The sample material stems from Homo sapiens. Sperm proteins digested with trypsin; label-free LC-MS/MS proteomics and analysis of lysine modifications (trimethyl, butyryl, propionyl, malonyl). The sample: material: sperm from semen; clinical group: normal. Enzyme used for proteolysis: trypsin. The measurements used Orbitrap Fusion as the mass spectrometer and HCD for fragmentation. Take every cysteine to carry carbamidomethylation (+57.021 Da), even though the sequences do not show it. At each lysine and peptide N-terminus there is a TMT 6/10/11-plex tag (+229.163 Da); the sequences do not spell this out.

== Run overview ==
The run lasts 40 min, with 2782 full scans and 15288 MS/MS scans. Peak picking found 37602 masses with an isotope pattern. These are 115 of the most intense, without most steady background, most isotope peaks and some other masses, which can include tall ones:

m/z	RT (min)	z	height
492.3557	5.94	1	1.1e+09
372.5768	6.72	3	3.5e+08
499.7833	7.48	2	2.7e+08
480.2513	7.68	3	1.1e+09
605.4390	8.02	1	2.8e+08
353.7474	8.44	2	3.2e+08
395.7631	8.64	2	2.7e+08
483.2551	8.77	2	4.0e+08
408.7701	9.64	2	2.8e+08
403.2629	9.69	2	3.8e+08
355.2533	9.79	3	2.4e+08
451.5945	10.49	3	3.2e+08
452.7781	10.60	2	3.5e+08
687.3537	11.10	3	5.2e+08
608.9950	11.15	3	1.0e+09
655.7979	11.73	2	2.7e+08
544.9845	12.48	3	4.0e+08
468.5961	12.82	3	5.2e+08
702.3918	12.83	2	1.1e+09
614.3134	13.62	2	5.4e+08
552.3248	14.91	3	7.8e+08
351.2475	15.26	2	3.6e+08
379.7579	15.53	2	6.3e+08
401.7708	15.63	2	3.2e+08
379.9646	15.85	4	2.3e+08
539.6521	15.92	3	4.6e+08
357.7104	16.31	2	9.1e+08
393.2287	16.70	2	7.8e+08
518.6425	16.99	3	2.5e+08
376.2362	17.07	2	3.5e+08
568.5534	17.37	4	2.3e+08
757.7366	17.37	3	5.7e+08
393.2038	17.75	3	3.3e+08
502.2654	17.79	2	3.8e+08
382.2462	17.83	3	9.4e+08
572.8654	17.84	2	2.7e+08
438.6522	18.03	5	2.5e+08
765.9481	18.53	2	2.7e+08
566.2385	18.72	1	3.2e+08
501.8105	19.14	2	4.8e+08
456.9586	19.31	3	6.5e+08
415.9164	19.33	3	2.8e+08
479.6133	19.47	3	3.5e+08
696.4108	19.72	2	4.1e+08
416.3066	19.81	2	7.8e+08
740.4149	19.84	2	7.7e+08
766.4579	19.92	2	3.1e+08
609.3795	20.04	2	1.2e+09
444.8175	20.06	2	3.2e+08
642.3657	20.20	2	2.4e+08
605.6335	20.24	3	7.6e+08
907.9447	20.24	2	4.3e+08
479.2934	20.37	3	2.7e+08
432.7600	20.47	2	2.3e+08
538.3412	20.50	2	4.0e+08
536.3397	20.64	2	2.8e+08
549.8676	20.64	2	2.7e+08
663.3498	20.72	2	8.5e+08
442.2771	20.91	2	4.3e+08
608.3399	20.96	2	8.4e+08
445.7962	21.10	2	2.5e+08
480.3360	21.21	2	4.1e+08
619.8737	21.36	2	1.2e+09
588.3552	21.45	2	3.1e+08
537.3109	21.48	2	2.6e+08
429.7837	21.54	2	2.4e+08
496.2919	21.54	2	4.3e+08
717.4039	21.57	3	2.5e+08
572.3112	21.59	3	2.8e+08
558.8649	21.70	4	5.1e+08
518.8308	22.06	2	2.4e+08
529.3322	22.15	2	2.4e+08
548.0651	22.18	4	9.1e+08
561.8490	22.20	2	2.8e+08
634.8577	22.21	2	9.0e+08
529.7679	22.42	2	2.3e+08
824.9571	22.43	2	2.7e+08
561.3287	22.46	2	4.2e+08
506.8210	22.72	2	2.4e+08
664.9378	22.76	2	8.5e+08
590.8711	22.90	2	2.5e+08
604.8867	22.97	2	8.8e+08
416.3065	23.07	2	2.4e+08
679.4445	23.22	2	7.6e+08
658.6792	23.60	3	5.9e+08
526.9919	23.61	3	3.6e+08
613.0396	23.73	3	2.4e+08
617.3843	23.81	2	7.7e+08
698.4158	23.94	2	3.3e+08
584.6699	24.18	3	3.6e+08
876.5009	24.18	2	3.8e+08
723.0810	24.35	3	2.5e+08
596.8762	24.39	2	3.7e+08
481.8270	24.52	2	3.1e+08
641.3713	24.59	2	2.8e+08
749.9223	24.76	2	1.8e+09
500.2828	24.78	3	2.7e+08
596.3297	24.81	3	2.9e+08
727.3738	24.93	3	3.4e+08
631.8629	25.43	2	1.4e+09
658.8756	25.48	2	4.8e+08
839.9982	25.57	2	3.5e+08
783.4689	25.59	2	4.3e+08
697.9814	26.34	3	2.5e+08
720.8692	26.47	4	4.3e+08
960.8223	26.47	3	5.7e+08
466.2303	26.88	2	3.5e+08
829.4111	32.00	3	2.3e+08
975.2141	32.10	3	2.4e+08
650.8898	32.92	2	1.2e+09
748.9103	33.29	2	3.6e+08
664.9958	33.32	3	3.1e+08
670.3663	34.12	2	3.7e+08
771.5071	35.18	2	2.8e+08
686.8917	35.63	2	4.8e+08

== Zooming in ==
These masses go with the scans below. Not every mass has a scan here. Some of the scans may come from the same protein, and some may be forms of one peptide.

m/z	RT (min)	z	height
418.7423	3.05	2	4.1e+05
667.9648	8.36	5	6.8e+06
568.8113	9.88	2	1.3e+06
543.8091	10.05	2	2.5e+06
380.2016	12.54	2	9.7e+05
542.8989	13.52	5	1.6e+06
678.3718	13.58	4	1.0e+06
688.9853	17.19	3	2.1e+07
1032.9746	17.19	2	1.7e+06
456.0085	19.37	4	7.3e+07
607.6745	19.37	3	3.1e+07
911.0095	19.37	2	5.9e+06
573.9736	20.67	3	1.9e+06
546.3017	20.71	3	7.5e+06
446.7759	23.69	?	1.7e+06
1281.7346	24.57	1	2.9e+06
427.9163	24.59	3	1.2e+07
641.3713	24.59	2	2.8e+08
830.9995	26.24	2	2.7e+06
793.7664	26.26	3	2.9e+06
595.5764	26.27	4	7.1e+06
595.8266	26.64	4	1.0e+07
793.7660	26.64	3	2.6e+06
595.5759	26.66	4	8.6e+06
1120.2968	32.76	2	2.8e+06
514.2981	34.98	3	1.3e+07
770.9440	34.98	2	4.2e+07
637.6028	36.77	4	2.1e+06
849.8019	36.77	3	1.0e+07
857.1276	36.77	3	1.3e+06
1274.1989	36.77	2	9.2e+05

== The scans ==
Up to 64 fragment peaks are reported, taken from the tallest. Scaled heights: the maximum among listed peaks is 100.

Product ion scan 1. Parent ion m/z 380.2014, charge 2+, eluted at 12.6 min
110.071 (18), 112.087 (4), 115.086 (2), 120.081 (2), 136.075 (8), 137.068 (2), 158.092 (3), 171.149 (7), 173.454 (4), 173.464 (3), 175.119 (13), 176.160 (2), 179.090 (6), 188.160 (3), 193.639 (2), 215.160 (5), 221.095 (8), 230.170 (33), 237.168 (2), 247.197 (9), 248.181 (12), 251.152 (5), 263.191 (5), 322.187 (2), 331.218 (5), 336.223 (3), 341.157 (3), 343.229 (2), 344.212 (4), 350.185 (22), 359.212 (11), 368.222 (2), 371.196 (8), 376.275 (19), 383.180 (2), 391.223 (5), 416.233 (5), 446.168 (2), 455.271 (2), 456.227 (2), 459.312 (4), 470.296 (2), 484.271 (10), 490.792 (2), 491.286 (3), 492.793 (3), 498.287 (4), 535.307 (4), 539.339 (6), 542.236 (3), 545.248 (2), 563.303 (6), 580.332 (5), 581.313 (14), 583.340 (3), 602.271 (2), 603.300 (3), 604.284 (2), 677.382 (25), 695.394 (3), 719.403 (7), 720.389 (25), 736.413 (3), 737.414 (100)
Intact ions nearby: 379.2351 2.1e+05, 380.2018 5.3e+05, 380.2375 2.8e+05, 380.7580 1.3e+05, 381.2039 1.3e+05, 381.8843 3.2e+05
Ions assigned: none made
Sequence: no peptide assigned

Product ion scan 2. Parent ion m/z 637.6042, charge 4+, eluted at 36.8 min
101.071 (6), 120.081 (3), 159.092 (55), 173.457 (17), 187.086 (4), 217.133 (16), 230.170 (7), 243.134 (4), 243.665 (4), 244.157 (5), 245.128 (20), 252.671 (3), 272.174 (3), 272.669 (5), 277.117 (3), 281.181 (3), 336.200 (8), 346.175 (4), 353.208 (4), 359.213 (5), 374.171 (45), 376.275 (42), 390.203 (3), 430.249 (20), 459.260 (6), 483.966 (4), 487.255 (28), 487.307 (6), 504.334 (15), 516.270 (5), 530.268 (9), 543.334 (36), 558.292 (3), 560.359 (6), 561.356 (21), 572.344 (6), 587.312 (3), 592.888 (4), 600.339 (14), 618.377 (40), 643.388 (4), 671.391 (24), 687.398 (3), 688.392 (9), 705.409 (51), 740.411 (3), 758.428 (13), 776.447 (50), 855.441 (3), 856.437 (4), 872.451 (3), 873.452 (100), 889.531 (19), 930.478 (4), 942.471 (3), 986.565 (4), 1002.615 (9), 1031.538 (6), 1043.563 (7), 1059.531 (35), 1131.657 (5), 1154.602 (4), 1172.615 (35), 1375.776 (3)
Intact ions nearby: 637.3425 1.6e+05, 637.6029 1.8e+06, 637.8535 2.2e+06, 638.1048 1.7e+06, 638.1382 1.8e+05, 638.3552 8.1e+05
Ions assigned: imm Q (101.071), imm F (120.081), imm W (159.092), internal PF-CO (217.133), tag ion (230.170), internal EL (243.134), y2-NH3 2+ (244.157), internal PF (245.128), y2 2+ (252.671), y3-NH3 2+ (272.669), internal FE (277.117), y3 2+ (281.181), y5 2+ (353.208), b1 (359.213), internal PFE (374.171), y1 (376.275), internal FEL (390.203), b2 (430.249), internal LPFE (487.255), y2-NH3 (487.307), y2 (504.334), b3 (543.334), y3 (561.356), internal PFELL (600.339), y4 (618.377), b4 (671.391), y5-H2O (687.398), y11 2+ (688.392), y5 (705.409), b5-H2O (740.411), b5 (758.428), y6 (776.447), b6-H2O (855.441), b6 (873.452), y7 (889.531), y8 (1002.615), a7 (1031.538), b7 (1059.531), y9 (1131.657), b8-H2O (1154.602), b8 (1172.615), y11 (1375.776)
Sequence: EALQSDWLPFELLASGGQK
Conf.: 0.99
Source protein: UBX domain-containing protein 6 (UBXN6, Q9BZV1)

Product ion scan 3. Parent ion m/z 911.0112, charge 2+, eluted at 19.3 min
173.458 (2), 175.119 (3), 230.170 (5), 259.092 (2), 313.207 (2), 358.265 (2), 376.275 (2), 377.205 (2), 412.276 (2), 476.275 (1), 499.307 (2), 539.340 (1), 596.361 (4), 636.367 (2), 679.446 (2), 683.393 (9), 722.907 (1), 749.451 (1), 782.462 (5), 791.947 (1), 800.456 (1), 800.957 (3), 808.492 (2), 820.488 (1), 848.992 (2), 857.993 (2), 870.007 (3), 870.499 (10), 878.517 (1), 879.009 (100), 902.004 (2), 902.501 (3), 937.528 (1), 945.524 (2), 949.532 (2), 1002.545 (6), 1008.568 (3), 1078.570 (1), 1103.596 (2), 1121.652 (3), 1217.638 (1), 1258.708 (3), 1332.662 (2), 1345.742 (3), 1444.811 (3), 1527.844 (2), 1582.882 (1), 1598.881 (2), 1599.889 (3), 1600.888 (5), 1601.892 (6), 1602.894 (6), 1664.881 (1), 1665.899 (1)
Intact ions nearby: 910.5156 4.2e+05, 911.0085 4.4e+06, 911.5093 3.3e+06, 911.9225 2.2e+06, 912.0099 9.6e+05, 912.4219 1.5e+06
Ions assigned: y1 (175.119), tag ion (230.170), b1 (377.205), b2-CH4SO (412.276), b2 (476.275), b3-CH4SO (499.307), b4-CH4SO (636.367), y3 (679.446), y10 2+ (722.907), b5-CH4SO (749.451), y4 (808.492), b6-CH4SO (820.488), parent-CH4SO 2+ (879.009), parent-H2O 2+ (902.004), parent-NH3 2+ (902.501), y5 (937.528), b7-CH4SO (949.532), y6 (1008.568), b8-CH4SO (1078.570), y7 (1121.652), y8 (1258.708), y9 (1345.742), y10 (1444.811)
Sequence: M[Oxidation]VSHLAEEFKR
Conf.: 0.90
Source protein: Heat shock-related 70 kDa protein 2 (HSPA2, P54652)

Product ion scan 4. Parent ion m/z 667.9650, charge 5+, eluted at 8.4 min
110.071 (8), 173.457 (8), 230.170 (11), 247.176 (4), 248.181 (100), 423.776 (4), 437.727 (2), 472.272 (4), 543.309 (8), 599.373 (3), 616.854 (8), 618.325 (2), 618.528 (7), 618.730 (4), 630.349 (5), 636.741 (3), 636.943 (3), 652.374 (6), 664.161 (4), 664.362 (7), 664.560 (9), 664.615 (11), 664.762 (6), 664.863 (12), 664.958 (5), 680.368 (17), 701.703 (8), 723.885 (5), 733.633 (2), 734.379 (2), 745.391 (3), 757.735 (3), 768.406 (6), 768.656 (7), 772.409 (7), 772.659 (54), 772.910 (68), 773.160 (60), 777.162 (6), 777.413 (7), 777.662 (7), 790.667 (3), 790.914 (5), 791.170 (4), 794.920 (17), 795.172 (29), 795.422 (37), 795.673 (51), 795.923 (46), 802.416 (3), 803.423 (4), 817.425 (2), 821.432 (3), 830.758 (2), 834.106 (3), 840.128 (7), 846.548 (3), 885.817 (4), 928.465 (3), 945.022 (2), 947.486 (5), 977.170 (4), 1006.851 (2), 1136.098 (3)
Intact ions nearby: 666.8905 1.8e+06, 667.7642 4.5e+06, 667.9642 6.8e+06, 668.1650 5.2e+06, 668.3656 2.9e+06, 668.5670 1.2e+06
Ions assigned: none made
Sequence: no confident match

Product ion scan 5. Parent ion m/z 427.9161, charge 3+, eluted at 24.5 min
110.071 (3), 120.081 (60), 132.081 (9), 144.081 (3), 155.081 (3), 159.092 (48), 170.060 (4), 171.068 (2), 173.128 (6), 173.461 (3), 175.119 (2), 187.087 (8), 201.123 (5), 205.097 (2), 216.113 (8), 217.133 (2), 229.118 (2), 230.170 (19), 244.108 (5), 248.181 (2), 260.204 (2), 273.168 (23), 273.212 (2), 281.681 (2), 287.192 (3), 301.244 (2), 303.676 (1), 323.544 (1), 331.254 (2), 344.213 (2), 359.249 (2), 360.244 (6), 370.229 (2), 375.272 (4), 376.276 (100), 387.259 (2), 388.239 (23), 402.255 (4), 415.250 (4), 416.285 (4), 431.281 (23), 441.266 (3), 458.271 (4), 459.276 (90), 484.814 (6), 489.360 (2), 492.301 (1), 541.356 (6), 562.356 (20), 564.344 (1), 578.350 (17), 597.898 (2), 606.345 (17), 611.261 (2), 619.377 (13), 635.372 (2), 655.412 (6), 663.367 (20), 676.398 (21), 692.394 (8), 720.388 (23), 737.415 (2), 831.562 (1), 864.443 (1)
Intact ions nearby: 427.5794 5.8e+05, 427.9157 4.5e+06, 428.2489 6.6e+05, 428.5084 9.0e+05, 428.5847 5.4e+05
Ions assigned: imm F (120.081), imm W (159.092), internal FG (205.097), internal GW-CO (216.113), tag ion (230.170), internal GW (244.108), y2-NH3 2+ (273.168), y2 2+ (281.681), b1 (287.192), y1-NH3 (359.249), a2 (360.244), b2-H2O (370.229), y1 (376.276), b2 (388.239), a3 (431.281), b3-H2O (441.266), b3 (459.276), y2 (562.356), a4 (578.350), b4 (606.345), y3 (619.377), a5 (635.372), b5 (663.367), y4 (676.398), a6 (692.394), b6 (720.388)
Sequence: GTAFGGWK
Conf.: 0.99
Source protein: Alcohol dehydrogenase class-3 (ADH5, P11766)

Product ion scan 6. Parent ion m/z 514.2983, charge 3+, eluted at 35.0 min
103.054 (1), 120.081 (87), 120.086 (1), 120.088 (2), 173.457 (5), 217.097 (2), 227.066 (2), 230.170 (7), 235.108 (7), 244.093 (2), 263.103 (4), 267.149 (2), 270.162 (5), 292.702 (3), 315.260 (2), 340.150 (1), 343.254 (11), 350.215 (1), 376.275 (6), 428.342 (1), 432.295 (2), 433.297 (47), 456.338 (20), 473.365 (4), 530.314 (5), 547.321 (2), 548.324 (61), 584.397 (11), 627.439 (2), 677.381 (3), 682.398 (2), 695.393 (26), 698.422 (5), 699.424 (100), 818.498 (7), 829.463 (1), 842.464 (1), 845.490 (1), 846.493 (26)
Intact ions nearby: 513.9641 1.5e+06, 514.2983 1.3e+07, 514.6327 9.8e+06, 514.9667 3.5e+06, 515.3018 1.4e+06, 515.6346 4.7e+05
Ions assigned: imm F (120.081), tag ion (230.170), internal DF-CO (235.108), internal QD (244.093), internal DF (263.103), a1 (315.260), b1 (343.254), y1 (376.275), a2 (428.342), y2 (433.297), b2 (456.338), y3-H2O (530.314), y3 (548.324), b3 (584.397), y4-H2O (677.381), b4-NH3 (682.398), y4 (695.393), b4 (699.424), a5 (818.498), b5-NH3 (829.463), y5 (842.464), b5 (846.493)
Sequence: LLQDFFN[Deamidated]GK
Conf.: 0.99
Source protein: Heat shock-related 70 kDa protein 2 (HSPA2, P54652) (or a close relative)

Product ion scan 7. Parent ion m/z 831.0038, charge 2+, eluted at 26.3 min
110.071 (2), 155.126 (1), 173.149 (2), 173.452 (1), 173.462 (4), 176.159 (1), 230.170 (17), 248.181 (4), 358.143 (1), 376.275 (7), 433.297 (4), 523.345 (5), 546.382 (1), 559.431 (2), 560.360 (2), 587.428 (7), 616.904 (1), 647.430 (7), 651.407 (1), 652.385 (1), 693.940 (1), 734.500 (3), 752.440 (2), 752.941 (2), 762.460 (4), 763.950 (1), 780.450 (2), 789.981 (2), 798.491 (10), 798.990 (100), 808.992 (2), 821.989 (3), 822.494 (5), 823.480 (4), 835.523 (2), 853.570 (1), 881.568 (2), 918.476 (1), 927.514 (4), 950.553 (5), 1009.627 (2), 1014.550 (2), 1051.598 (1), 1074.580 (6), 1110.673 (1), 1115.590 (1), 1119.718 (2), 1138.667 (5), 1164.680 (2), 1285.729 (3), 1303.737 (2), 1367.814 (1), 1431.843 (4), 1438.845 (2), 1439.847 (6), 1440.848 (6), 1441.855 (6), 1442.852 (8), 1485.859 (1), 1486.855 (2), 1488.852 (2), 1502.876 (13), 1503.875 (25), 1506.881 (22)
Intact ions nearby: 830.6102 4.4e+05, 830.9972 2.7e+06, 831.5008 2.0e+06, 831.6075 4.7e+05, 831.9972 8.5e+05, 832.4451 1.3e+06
Ions assigned: tag ion (230.170), y1 (376.275), y2 (523.345), a1 (559.431), b1 (587.428), y3 (652.385), b2 (734.500), y4 (780.450), parent-H2O 2+ (821.989), parent-NH3 2+ (822.494), a3 (853.570), b3 (881.568), y5 (927.514), b4 (1009.627), y6 (1074.580), a5 (1110.673), b5 (1138.667), b6 (1285.729)
Sequence: KFFQEFK
Conf.: 0.99
Source protein: UBX domain-containing protein 6 (UBXN6, Q9BZV1)

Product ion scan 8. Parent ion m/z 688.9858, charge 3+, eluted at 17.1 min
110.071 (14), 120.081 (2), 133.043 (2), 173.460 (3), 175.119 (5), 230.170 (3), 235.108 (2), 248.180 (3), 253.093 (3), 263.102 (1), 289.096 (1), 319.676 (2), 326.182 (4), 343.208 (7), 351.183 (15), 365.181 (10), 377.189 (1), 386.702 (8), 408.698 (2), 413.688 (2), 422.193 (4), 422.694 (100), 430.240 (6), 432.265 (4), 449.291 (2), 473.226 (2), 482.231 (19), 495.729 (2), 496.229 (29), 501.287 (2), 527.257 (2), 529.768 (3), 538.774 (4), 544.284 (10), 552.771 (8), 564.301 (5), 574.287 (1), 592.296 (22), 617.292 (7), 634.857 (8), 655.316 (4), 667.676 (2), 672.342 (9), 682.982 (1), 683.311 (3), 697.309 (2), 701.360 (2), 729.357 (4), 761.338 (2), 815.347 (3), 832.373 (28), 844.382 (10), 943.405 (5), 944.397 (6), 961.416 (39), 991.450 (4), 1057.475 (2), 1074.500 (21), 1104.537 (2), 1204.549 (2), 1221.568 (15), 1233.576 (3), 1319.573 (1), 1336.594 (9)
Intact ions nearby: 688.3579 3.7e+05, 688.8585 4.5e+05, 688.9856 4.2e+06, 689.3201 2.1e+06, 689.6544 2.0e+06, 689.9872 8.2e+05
Ions assigned: imm H (110.071), imm F (120.081), imm C(cam) (133.043), y1 (175.119), tag ion (230.170), internal DF-CO (235.108), internal HD (253.093), internal DF (263.102), internal CQ (289.096), y3-NH3 (326.182), y3 (343.208), b4 2+ (365.181), b5-H2O 2+ (413.688), b5 2+ (422.694), y4 (430.240), b2 (432.265), b6 2+ (496.229), y5-NH3 (527.257), y5 (544.284), b7 2+ (552.771), a3 (564.301), b3-H2O (574.287), b3 (592.296), b8 2+ (617.292), y6-NH3 (655.316), y6 (672.342), parent-H2O 3+ (682.982), parent-NH3 3+ (683.311), b9 2+ (697.309), a4 (701.360), b4 (729.357), b10 2+ (761.338), y7-NH3 (815.347), y7 (832.373), b5 (844.382), y8-H2O (943.405), y8-NH3 (944.397), y8 (961.416), b6 (991.450), y9-NH3 (1057.475), y9 (1074.500), b7 (1104.537), y10-NH3 (1204.549), y10 (1221.568), b8 (1233.576), y11-NH3 (1319.573), y11 (1336.594)
Sequence: TTCHDFLECQNSPAR
Conf.: 0.99
Source protein: Fibulin-2 (FBLN2, P98095)

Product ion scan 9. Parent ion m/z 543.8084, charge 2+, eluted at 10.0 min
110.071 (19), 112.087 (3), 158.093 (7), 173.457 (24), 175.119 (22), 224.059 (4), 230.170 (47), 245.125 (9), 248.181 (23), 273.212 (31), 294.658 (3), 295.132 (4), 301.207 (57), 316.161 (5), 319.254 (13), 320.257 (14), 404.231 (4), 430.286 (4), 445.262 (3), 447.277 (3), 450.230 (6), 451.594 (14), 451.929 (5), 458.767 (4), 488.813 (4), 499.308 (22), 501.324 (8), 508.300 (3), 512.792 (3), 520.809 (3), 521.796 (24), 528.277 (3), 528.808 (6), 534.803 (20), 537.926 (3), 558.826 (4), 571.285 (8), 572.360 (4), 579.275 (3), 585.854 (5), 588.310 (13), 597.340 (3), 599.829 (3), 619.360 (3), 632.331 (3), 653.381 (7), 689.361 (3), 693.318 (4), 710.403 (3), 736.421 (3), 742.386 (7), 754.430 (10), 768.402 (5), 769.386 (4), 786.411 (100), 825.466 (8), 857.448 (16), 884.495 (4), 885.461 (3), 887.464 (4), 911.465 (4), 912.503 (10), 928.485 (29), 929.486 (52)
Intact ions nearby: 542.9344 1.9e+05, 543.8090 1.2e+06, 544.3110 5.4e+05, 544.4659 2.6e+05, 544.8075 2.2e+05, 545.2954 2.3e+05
Ions assigned: imm R-NH3 (112.087), y1-NH3 (158.093), y1 (175.119), tag ion (230.170), y2-NH3 (245.125), a1 (273.212), y6 2+ (294.658), b1 (301.207), y3-NH3 (316.161), b3 (499.308), parent-H2O 2+ (534.803), y6-NH3 (571.285), y6 (588.310), b5 (653.381), y7 (689.361), b6-H2O (736.421), b6 (754.430), y8-H2O (768.402), y8-NH3 (769.386), y8 (786.411), b7 (825.466), b8 (912.503)
Sequence: APTPGTASR
Conf.: 0.99
Source protein: von Willebrand factor A domain-containing protein 1 (VWA1, Q6PCB0)

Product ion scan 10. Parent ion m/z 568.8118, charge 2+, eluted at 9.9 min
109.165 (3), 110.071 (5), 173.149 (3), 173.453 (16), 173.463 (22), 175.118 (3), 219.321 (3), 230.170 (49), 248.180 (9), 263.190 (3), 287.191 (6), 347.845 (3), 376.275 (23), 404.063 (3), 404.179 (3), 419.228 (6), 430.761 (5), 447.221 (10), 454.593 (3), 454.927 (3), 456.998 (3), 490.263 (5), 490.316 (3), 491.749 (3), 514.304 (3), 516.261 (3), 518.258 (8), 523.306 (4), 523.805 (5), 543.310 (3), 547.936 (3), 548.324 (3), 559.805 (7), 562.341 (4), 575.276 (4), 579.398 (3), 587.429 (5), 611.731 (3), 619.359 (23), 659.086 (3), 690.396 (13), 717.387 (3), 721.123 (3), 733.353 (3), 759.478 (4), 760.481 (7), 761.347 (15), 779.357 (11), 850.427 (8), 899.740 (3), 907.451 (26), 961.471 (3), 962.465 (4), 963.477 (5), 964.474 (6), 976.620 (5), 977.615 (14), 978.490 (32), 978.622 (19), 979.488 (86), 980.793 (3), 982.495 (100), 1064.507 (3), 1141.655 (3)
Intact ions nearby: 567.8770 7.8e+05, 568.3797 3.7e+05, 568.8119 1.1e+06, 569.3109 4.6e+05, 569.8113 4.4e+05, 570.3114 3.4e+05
Ions assigned: tag ion (230.170), b1 (287.191), y1 (376.275), a2 (419.228), b2 (447.221), a3 (490.263), b3 (518.258), parent-H2O 2+ (559.805), y3 (562.341), b4 (575.276), y4 (619.359), y5 (690.396), a6 (733.353), b6 (761.347), y6 (850.427)
Sequence: GCAGGEK
Conf.: 0.99
Source protein: Heat shock-related 70 kDa protein 2 (HSPA2, P54652)

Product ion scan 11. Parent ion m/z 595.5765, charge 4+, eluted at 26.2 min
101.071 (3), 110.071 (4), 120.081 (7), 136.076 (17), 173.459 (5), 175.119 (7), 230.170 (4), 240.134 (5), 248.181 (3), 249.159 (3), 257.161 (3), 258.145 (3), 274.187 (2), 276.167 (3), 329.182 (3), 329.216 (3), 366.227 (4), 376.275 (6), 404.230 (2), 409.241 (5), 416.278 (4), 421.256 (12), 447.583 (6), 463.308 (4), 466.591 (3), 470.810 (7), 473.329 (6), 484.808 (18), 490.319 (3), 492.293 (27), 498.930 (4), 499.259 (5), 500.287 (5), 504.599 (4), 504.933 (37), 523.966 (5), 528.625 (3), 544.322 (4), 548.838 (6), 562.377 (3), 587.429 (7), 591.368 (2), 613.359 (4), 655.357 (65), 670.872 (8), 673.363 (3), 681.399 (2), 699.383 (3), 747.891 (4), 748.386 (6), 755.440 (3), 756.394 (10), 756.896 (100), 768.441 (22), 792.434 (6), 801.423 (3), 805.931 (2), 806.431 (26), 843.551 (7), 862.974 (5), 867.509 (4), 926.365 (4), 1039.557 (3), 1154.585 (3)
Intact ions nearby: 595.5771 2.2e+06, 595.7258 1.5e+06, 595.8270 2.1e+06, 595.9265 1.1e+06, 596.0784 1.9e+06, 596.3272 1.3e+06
Ions assigned: imm Q (101.071), imm H (110.071), imm F (120.081), imm Y (136.076), y1 (175.119), tag ion (230.170), y2-NH3 (257.161), y2 (274.187), b5 3+ (366.227), y3-NH3 (404.230), b6 3+ (409.241), b3 2+ (416.278), y3 (421.256), b7 3+ (447.583), b8 3+ (466.591), b4 2+ (484.808), y4 (492.293), b9 3+ (504.933), b5 2+ (548.838), b1 (587.429), b6 2+ (613.359), y5 (655.357), b7 2+ (670.872), b8 2+ (699.383), b9-H2O 2+ (747.891), b9-NH3 2+ (748.386), b9 2+ (756.896), y6 (768.441), b10 2+ (806.431), b11 2+ (862.974), y7 (867.509), y9 (1039.557), y10 (1154.585)
Sequence: KPFHQEN[Deamidated]GDVIYAFVR
Conf.: 0.99
Source protein: Disintegrin and metalloproteinase domain-containing protein 32 (ADAM32, Q8TC27)

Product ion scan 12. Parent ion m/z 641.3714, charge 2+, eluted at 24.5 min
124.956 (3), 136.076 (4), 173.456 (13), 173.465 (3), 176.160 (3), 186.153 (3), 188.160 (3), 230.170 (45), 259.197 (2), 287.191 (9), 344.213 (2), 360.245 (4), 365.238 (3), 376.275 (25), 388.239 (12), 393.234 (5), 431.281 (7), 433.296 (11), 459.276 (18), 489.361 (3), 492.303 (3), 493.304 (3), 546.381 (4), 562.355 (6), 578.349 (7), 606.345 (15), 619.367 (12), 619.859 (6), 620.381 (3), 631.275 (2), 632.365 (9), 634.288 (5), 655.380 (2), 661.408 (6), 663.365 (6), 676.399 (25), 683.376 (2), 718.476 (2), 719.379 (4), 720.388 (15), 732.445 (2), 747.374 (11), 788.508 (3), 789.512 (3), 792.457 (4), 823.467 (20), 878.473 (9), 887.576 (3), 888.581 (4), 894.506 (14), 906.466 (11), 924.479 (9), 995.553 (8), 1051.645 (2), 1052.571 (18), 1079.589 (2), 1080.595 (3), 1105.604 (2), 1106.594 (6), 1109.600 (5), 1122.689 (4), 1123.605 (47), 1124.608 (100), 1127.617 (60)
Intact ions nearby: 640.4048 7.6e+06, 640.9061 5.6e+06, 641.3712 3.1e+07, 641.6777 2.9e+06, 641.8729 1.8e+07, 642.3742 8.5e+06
The same neutral mass as scan 5, at another charge and at about the same time. The peaks in common include scan 5's b2, b3, b4, b5, b6, y1, y2 and y4.
Ions assigned: tag ion (230.170), a1 (259.197), b1 (287.191), a2 (360.245), y1 (376.275), b2 (388.239), a3 (431.281), b3 (459.276), y2 (562.355), a4 (578.349), b4 (606.345), parent-H2O 2+ (632.365), b5 (663.365), y4 (676.399), b6 (720.388), y5 (823.467), a7 (878.473), y6 (894.506), b7 (906.466), y7 (995.553)
Sequence: GTAFGGWK
Conf.: 0.99
Source protein: Alcohol dehydrogenase class-3 (ADH5, P11766)

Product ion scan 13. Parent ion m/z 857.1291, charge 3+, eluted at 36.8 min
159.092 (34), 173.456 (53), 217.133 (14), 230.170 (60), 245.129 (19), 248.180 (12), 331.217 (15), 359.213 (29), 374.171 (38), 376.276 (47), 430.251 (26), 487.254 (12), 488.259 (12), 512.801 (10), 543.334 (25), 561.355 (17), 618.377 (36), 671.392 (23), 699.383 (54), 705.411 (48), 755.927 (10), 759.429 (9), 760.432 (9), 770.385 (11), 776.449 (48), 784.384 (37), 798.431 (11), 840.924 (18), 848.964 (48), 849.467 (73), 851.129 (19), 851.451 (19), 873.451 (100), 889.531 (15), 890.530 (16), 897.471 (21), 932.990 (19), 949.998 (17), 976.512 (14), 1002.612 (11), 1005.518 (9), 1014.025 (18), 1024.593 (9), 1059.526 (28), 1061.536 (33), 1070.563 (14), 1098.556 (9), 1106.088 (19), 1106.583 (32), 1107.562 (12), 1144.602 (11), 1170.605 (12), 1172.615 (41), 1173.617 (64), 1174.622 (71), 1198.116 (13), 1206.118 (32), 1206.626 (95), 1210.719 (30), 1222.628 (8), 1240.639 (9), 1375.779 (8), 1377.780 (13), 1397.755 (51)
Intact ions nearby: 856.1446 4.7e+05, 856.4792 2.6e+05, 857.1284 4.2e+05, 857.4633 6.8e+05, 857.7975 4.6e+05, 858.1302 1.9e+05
Relative to scan 2, the neutral mass is about 21.98 Da heavier. Recurring here: that scan's b8, y1, y3, y4, y5, y6, y7 and y8. Moved by the same mass, divided by the ion's charge: scan 2's y11 to 1397.755, y11 2+ to 699.383.
Ions assigned: imm W (159.092), internal PF-CO (217.133), tag ion (230.170), internal PF (245.129), a1 (331.217), b1 (359.213), y1 (376.276), b2 (430.251), b3 (543.334), y3 (561.355), y4 (618.377), b4 (671.392), y11 2+ (699.383), y5 (705.411), y12 2+ (755.927), y6-NH3 (759.429), y6 (776.449), y13 2+ (848.964), y13 2+ isotope (849.467), parent-H2O 3+ (851.129), parent-NH3 3+ (851.451), b6 (873.451), y7 (889.531), y7 isotope (890.530), y14-H2O 2+ (897.471), y15 2+ (949.998), y8 (1002.612), y16-NH3 2+ (1005.518), y16 2+ (1014.025), b7 (1059.526), y17 2+ (1070.563), y18 2+ (1106.088), y18 2+ isotope (1106.583), b8 (1172.615), y11 (1397.755)
Sequence: EALQSDWLPFELLASGGQK and a sodium ion in place of a proton (+21.982 Da), position not fixed by the fragments
Conf.: 0.90
Source protein: UBX domain-containing protein 6 (UBXN6, Q9BZV1)

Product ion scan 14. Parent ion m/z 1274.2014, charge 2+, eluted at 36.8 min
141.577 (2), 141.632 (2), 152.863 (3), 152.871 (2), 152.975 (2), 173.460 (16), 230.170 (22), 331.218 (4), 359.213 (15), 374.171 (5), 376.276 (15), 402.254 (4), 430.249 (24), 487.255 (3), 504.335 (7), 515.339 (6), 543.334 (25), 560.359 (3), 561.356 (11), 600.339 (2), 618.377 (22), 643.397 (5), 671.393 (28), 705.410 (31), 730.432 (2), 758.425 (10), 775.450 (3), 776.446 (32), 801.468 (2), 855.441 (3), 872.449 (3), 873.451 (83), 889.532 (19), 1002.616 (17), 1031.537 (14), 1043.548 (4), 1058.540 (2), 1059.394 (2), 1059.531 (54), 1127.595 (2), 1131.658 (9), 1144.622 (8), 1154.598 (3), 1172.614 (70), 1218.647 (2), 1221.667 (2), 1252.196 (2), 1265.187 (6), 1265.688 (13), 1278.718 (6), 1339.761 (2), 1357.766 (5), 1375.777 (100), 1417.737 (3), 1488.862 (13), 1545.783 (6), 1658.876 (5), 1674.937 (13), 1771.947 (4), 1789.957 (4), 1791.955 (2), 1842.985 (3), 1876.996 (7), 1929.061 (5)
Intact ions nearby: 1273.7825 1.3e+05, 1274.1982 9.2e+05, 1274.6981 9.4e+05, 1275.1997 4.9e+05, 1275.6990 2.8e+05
Same neutral mass as scan 2, at another charge and at about the same time. The peaks in common include scan 2's y3, y4, y5, y6, y7, y8, y9 and y11.
Ions assigned: tag ion (230.170), a1 (331.218), b1 (359.213), internal PFE (374.171), y1 (376.276), a2 (402.254), b2 (430.249), internal LPFE (487.255), y2 (504.335), a3 (515.339), b3 (543.334), y3 (561.356), internal PFELL (600.339), y4 (618.377), a4 (643.397), b4 (671.393), y5 (705.410), a5 (730.432), b5 (758.425), y6 (776.446), b6-H2O (855.441), b6 (873.451), y7 (889.532), y8 (1002.616), a7 (1031.537), b7 (1059.531), y9 (1131.658), a8 (1144.622), b8-H2O (1154.598), b8 (1172.614), parent-H2O 2+ (1265.187), parent-NH3 2+ (1265.688), y10 (1278.718), y11-H2O (1357.766), y11 (1375.777), y12 (1488.862), b11 (1545.783), b12 (1658.876), y13 (1674.937), b13 (1771.947), y14 (1789.957), b14 (1842.985), y15 (1876.996)
Sequence: EALQSDWLPFELLASGGQK
Conf.: 0.99
Source protein: UBX domain-containing protein 6 (UBXN6, Q9BZV1)

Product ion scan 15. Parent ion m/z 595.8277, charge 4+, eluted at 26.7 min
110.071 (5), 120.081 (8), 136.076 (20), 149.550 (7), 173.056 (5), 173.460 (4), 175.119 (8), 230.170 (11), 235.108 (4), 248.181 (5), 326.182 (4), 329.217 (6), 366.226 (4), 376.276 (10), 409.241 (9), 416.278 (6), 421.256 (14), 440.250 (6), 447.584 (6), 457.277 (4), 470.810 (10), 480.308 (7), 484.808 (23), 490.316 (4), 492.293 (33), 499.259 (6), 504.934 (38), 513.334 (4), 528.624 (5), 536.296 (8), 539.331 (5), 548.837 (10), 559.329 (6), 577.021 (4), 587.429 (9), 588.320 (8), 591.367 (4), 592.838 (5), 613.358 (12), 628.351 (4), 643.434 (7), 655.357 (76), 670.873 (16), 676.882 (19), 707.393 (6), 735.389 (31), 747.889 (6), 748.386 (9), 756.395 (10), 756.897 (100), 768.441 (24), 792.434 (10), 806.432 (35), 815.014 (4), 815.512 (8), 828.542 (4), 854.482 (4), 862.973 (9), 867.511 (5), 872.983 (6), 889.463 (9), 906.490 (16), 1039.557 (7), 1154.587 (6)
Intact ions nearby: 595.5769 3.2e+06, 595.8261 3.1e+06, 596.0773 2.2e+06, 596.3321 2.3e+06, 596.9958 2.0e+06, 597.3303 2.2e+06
Ions assigned: imm H (110.071), imm F (120.081), imm Y (136.076), internal N[Deamidated]G (173.056), y1 (175.119), tag ion (230.170), internal YA (235.108), b5 3+ (366.226), b6 3+ (409.241), b3 2+ (416.278), y3 (421.256), b7 3+ (447.584), b4 2+ (484.808), y4 (492.293), b9 3+ (504.934), b5 2+ (548.837), b1 (587.429), b6 2+ (613.358), y5 (655.357), b7 2+ (670.873), b9-H2O 2+ (747.889), b9-NH3 2+ (748.386), b9 2+ (756.897), y6 (768.441), b10 2+ (806.432), b11 2+ (862.973), y7 (867.511), y9 (1039.557), y10 (1154.587)
Sequence: KPFHQEN[Deamidated]GDVIYAFVR picked at isotope +1
Conf.: 0.90
Source protein: Disintegrin and metalloproteinase domain-containing protein 32 (ADAM32, Q8TC27)

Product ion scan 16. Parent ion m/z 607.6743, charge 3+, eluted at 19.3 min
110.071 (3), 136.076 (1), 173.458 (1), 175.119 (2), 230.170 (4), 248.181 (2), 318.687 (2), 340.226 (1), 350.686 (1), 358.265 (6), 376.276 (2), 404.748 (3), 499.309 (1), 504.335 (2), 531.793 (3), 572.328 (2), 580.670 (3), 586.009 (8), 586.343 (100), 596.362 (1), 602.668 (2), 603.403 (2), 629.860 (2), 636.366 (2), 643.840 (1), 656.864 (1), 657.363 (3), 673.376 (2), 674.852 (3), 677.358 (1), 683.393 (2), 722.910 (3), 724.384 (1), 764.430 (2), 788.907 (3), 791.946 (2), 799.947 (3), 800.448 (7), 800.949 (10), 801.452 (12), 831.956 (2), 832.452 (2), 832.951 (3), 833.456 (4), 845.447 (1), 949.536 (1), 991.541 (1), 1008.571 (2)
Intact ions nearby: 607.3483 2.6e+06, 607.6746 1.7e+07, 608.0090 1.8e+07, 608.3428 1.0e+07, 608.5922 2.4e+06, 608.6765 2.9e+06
The same neutral mass as scan 3, in a different charge state and at about the same time. The peaks in common include that scan's y1, y6 and y10 2+.
Ions assigned: imm H (110.071), y1 (175.119), tag ion (230.170), y3 2+ (340.226), b4 2+ (350.686), y4 2+ (404.748), b3-CH4SO (499.309), parent-CH4SO 3+ (586.343), y8 2+ (629.860), b4-CH4SO (636.366), y9 2+ (673.376), y10 2+ (722.910), b7-CH4SO (949.536), y6-NH3 (991.541), y6 (1008.571)
Sequence: M[Oxidation]VSHLAEEFKR
Conf.: 0.90
Source protein: Heat shock-related 70 kDa protein 2 (HSPA2, P54652)

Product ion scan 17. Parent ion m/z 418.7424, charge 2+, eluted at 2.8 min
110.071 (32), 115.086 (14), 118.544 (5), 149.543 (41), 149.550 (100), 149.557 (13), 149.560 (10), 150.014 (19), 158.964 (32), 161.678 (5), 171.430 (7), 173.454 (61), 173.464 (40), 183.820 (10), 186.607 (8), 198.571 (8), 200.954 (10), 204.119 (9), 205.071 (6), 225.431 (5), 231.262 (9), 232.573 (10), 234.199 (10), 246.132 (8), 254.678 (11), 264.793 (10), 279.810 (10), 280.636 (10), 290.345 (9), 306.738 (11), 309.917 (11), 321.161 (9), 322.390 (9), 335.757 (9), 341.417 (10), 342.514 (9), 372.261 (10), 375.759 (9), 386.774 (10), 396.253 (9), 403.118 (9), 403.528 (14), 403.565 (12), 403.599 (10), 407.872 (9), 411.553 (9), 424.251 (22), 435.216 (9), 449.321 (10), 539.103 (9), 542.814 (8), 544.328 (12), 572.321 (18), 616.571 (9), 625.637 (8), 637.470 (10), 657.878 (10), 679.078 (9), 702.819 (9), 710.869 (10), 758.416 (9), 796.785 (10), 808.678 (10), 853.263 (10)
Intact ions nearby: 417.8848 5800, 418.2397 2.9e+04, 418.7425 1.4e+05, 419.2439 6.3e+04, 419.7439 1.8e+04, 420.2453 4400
Ions assigned: none made
Sequence: unknown

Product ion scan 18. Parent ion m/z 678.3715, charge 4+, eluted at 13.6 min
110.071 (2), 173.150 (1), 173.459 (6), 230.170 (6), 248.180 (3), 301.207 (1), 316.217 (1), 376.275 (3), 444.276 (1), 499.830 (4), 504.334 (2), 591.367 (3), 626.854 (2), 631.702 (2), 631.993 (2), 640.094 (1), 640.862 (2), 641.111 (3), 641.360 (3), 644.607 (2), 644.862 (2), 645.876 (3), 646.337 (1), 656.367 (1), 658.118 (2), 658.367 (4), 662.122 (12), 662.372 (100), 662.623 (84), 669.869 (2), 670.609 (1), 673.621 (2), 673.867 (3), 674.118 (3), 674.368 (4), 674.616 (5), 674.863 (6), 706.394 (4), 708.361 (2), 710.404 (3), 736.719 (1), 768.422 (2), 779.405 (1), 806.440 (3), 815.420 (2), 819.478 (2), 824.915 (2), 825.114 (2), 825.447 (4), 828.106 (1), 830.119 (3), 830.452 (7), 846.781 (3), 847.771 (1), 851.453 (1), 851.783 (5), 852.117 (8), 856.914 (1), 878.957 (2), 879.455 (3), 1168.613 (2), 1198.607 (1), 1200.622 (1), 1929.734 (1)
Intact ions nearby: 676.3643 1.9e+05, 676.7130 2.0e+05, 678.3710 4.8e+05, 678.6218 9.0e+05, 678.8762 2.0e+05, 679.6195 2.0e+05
Ions assigned: imm H (110.071), tag ion (230.170), a1 (316.217), y1 (376.275), a2 (444.276), y4 2+ (499.830), y2 (504.334), y6 2+ (645.876), b7 2+ (646.337), parent-CH4SO 4+ (662.372), parent-CH4SO 4+ isotope (662.623), parent-H2O 4+ (673.867), parent-NH3 4+ (674.118), parent-NH3 4+ isotope (674.368), parent-NH3 4+ 2nd isotope (674.616), parent-NH3 4+ 3rd isotope (674.863), y7 2+ (710.404), b10 2+ (856.914)
Sequence: NQM[Oxidation]AEKDEYEHKQK
Conf.: 0.90
Source protein: Heat shock-related 70 kDa protein 2 (HSPA2, P54652)

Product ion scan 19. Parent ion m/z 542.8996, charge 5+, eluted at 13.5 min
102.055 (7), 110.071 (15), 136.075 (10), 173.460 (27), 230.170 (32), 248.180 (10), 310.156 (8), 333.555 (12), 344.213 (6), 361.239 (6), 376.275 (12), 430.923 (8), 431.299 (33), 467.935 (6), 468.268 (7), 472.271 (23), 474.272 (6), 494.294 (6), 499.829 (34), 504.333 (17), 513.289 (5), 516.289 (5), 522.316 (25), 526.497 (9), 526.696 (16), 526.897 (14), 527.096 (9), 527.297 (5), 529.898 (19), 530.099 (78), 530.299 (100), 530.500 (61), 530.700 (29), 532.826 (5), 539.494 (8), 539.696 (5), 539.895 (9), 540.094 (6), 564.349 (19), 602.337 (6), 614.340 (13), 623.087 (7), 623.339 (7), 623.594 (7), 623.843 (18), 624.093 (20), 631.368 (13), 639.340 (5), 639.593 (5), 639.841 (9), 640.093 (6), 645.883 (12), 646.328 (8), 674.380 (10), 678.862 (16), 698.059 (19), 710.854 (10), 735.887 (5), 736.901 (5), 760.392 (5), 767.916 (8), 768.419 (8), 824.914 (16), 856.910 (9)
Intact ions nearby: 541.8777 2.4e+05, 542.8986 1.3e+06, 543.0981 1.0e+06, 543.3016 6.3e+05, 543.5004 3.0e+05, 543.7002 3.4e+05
Same neutral mass as scan 18, at another charge and at about the same time. The peaks in common include scan 18's b10 2+, y1, y2, y4 2+ and y6 2+.
Ions assigned: imm E (102.055), imm H (110.071), imm Y (136.075), tag ion (230.170), y4 3+ (333.555), b1 (344.213), y1 (376.275), y6 3+ (430.923), y3 2+ (431.299), b2 (472.271), y4 2+ (499.829), y2 (504.333), parent-CH4SO 5+ (530.099), parent-CH4SO 5+ isotope (530.299), parent-CH4SO 5+ 2nd isotope (530.500), parent-CH4SO 5+ 3rd isotope (530.700), parent-NH3 5+ (539.494), parent-NH3 5+ isotope (539.696), parent-NH3 5+ 2nd isotope (539.895), parent-NH3 5+ 3rd isotope (540.094), y5 2+ (564.349), internal EKD (602.337), y9 3+ (631.368), y6 2+ (645.883), y10 3+ (674.380), y11 3+ (698.059), b8 2+ (710.854), y8 2+ (767.916), y8 2+ isotope (768.419), b10 2+ (856.910)
Sequence: NQM[Oxidation]AEKDEYEHKQK
Conf.: 0.99
Source protein: Heat shock-related 70 kDa protein 2 (HSPA2, P54652)

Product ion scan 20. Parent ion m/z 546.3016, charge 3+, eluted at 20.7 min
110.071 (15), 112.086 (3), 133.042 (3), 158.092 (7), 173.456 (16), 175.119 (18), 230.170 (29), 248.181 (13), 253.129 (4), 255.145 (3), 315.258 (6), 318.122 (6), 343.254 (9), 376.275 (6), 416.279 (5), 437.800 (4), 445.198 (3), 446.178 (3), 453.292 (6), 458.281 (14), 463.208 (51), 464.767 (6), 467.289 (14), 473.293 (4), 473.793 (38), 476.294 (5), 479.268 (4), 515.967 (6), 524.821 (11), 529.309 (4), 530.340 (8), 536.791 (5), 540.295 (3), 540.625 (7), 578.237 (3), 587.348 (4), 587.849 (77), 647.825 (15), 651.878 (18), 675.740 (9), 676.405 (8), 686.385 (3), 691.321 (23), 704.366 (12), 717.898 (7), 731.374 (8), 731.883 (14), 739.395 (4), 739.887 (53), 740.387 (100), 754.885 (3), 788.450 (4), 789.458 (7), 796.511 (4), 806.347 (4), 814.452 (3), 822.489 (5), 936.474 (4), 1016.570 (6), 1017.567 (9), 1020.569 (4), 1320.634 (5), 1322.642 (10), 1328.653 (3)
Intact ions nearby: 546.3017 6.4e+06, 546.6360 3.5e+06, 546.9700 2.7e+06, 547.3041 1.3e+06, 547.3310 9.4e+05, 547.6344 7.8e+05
Ions assigned: imm R-NH3 (112.086), imm C(cam) (133.042), y1-NH3 (158.092), y1 (175.119), tag ion (230.170), a1 (315.258), y2-NH3 (318.122), b1 (343.254), b3 2+ (416.279), y3-H2O (445.198), y3-NH3 (446.178), y3 (463.208), internal KD (473.293), b4 2+ (473.793), b5 2+ (530.340), parent-H2O 3+ (540.295), parent-NH3 3+ (540.625), y4 (578.237), b6 2+ (587.849), y8 2+ (647.825), b7 2+ (651.878), y5 (691.321), y6 (806.347)
Sequence: IMKDLDQCR
Conf.: 0.99
Source protein: Protein S100-A10 (S100A10, P60903)

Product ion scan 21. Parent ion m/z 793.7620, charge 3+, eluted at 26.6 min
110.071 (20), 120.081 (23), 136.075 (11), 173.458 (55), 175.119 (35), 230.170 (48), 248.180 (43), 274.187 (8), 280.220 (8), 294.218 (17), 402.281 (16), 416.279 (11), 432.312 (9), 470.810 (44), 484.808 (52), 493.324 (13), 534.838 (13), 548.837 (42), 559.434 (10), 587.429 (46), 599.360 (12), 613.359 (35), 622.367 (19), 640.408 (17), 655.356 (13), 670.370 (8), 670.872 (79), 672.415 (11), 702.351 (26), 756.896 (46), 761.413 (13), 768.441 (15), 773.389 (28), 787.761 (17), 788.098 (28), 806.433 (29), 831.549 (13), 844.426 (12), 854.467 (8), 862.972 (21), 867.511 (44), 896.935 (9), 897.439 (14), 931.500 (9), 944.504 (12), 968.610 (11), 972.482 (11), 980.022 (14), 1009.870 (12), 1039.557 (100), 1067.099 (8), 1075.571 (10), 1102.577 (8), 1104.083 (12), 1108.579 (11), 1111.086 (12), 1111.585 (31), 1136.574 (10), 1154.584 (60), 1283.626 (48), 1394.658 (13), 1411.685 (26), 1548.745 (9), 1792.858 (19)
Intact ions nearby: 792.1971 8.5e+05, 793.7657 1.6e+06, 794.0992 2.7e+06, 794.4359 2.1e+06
The same neutral mass as scan 11, in a different charge state and at about the same time. The peaks in common include scan 11's b11 2+, y1, y2, y5, y6, y7, y9 and y10.
Ions assigned: imm H (110.071), imm F (120.081), imm Y (136.075), y1 (175.119), tag ion (230.170), y2 (274.187), b1 2+ (294.218), b3 2+ (416.279), b4 2+ (484.808), b5 2+ (548.837), a1 (559.434), b1 (587.429), b6 2+ (613.359), y5 (655.356), b7 2+ (670.872), b9 2+ (756.896), y6 (768.441), parent-H2O 3+ (787.761), parent-NH3 3+ (788.098), b10 2+ (806.433), b3 (831.549), b11-NH3 2+ (854.467), b11 2+ (862.972), y7 (867.511), y15 2+ (896.935), y15 2+ isotope (897.439), b12 2+ (944.504), b4 (968.610), b13 2+ (980.022), y9 (1039.557), y10-H2O (1136.574), y10 (1154.584), y11 (1283.626), y12-NH3 (1394.658), y12 (1411.685), y13 (1548.745), y15 (1792.858)
Sequence: KPFHQEN[Deamidated]GDVIYAFVR
Conf.: 0.90
Source protein: Disintegrin and metalloproteinase domain-containing protein 32 (ADAM32, Q8TC27)

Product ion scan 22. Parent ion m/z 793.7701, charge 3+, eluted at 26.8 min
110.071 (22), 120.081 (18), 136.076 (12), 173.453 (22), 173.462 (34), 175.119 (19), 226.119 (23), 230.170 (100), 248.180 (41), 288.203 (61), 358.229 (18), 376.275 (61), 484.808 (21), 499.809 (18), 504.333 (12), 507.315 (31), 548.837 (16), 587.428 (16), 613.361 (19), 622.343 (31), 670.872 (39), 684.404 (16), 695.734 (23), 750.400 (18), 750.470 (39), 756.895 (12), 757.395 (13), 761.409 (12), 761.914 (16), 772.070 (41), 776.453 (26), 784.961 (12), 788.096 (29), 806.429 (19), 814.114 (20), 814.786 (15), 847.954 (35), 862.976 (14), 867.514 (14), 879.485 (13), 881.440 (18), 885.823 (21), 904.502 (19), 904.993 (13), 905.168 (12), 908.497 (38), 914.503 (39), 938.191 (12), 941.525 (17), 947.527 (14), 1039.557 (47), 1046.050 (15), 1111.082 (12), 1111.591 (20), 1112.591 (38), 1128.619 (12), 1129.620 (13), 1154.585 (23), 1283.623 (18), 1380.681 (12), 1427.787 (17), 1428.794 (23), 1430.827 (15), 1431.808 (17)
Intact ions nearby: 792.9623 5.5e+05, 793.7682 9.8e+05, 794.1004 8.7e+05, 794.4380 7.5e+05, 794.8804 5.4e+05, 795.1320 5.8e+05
Same neutral mass as scan 11, in a different charge state. Recurring here: that scan's b7 2+, b9 2+, b10 2+, b11 2+, y1, y7, y9 and y10.
Ions assigned: imm H (110.071), imm F (120.081), imm Y (136.076), y1 (175.119), tag ion (230.170), b4 2+ (484.808), b5 2+ (548.837), b1 (587.428), b6 2+ (613.361), b7 2+ (670.872), b9 2+ (756.895), b9 2+ isotope (757.395), parent-NH3 3+ (788.096), b10 2+ (806.429), b11 2+ (862.976), y7 (867.514), y9 (1039.557), y10 (1154.585), y11 (1283.623)
Sequence: KPFHQEN[Deamidated]GDVIYAFVR
Conf.: 0.99
Source protein: Disintegrin and metalloproteinase domain-containing protein 32 (ADAM32, Q8TC27)

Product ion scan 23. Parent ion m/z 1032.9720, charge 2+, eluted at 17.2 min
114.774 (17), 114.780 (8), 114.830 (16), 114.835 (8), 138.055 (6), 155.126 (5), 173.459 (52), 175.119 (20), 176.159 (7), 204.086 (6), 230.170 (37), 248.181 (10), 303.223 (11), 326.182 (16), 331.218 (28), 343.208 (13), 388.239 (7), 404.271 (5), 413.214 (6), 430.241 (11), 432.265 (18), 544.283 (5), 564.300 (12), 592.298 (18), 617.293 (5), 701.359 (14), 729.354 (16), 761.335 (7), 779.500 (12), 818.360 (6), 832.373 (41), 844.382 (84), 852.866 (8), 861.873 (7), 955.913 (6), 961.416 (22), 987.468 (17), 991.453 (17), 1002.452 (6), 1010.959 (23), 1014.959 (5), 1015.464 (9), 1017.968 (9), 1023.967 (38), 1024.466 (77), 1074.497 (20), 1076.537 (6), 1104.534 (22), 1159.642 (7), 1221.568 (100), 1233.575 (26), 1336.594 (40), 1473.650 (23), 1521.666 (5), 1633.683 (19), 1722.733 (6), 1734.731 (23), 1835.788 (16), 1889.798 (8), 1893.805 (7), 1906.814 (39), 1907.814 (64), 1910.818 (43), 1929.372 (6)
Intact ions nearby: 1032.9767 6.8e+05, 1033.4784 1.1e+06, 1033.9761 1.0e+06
The same neutral mass as scan 8, at another charge and at about the same time. The peaks in common include that scan's y3, y4, y5, y7, y8, y9, y10 and y11.
Ions assigned: y1 (175.119), tag ion (230.170), a1 (303.223), y3-NH3 (326.182), b1 (331.218), y3 (343.208), a2 (404.271), y4-NH3 (413.214), y4 (430.241), b2 (432.265), y5 (544.283), a3 (564.300), b3 (592.298), b8 2+ (617.293), a4 (701.359), b4 (729.354), b10 2+ (761.335), b11 2+ (818.360), y7 (832.373), b5 (844.382), b12-H2O 2+ (852.866), b12 2+ (861.873), y8 (961.416), b6 (991.453), parent-H2O 2+ (1023.967), parent-NH3 2+ (1024.466), y9 (1074.497), a7 (1076.537), b7 (1104.534), y10 (1221.568), b8 (1233.575), y11 (1336.594), y12 (1473.650), b10 (1521.666), y13 (1633.683), b12 (1722.733), y14 (1734.731)
Sequence: TTCHDFLECQNSPAR
Conf.: 0.99
Source protein: Fibulin-2 (FBLN2, P98095)

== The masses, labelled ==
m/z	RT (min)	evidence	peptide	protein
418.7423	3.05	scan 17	no label	-
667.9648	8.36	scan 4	no label	-
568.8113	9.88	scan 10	GCAGGEK	HSPA2
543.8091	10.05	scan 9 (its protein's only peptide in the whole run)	APTPGTASR	VWA1 (rests on one peptide)
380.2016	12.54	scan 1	no label	-
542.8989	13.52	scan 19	NQM[Oxidation]AEKDEYEHKQK	HSPA2
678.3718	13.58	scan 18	NQM[Oxidation]AEKDEYEHKQK	HSPA2
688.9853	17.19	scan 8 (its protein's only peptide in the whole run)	TTCHDFLECQNSPAR	FBLN2 (rests on one peptide)
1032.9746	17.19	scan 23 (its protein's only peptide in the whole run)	TTCHDFLECQNSPAR	FBLN2 (rests on one peptide)
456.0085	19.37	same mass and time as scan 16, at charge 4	M[Oxidation]VSHLAEEFKR	HSPA2
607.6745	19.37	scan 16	M[Oxidation]VSHLAEEFKR	HSPA2
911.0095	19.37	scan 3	M[Oxidation]VSHLAEEFKR	HSPA2
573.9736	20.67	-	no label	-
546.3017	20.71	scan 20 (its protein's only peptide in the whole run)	IMKDLDQCR	S100A10 (rests on one peptide)
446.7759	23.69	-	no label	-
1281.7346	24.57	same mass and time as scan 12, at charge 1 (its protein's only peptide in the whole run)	GTAFGGWK	ADH5 (rests on one peptide)
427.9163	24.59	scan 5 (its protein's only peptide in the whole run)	GTAFGGWK	ADH5 (rests on one peptide)
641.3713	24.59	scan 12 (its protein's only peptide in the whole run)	GTAFGGWK	ADH5 (rests on one peptide)
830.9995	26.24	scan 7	KFFQEFK	UBXN6
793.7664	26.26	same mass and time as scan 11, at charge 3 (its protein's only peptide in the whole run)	KPFHQEN[Deamidated]GDVIYAFVR	ADAM32 (rests on one peptide)
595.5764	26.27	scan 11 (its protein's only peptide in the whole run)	KPFHQEN[Deamidated]GDVIYAFVR	ADAM32 (rests on one peptide)
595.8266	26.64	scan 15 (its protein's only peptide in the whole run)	KPFHQEN[Deamidated]GDVIYAFVR picked at isotope +1	ADAM32 (rests on one peptide)
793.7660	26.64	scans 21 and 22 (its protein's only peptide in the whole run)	KPFHQEN[Deamidated]GDVIYAFVR	ADAM32 (rests on one peptide)
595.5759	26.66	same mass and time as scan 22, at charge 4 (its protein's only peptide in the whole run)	KPFHQEN[Deamidated]GDVIYAFVR	ADAM32 (rests on one peptide)
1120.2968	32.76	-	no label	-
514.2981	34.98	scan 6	LLQDFFN[Deamidated]GK	HSPA2 (or a close relative)
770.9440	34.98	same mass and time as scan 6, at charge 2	LLQDFFN[Deamidated]GK	HSPA2 (or a close relative)
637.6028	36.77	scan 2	EALQSDWLPFELLASGGQK	UBXN6
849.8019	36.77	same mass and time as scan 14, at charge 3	EALQSDWLPFELLASGGQK	UBXN6
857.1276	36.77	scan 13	EALQSDWLPFELLASGGQK plus a sodium ion in place of a proton (+21.982 Da), site not determined	UBXN6
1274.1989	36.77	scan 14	EALQSDWLPFELLASGGQK	UBXN6

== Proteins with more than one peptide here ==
- Scans 2, 7, 13 and 14: 2 peptides of UBX domain-containing protein 6 (UBXN6, Q9BZV1). These scans cover residues 3-9 and 368-386 of its 441 residues.
- Scans 3, 6, 10, 16, 18 and 19: 4 peptides of Heat shock-related 70 kDa protein 2 (HSPA2, P54652). These scans cover residues 190-196, 240-250, 352-360 and 587-600 of its 639 residues. 1 of the peptides could also come from a close relative.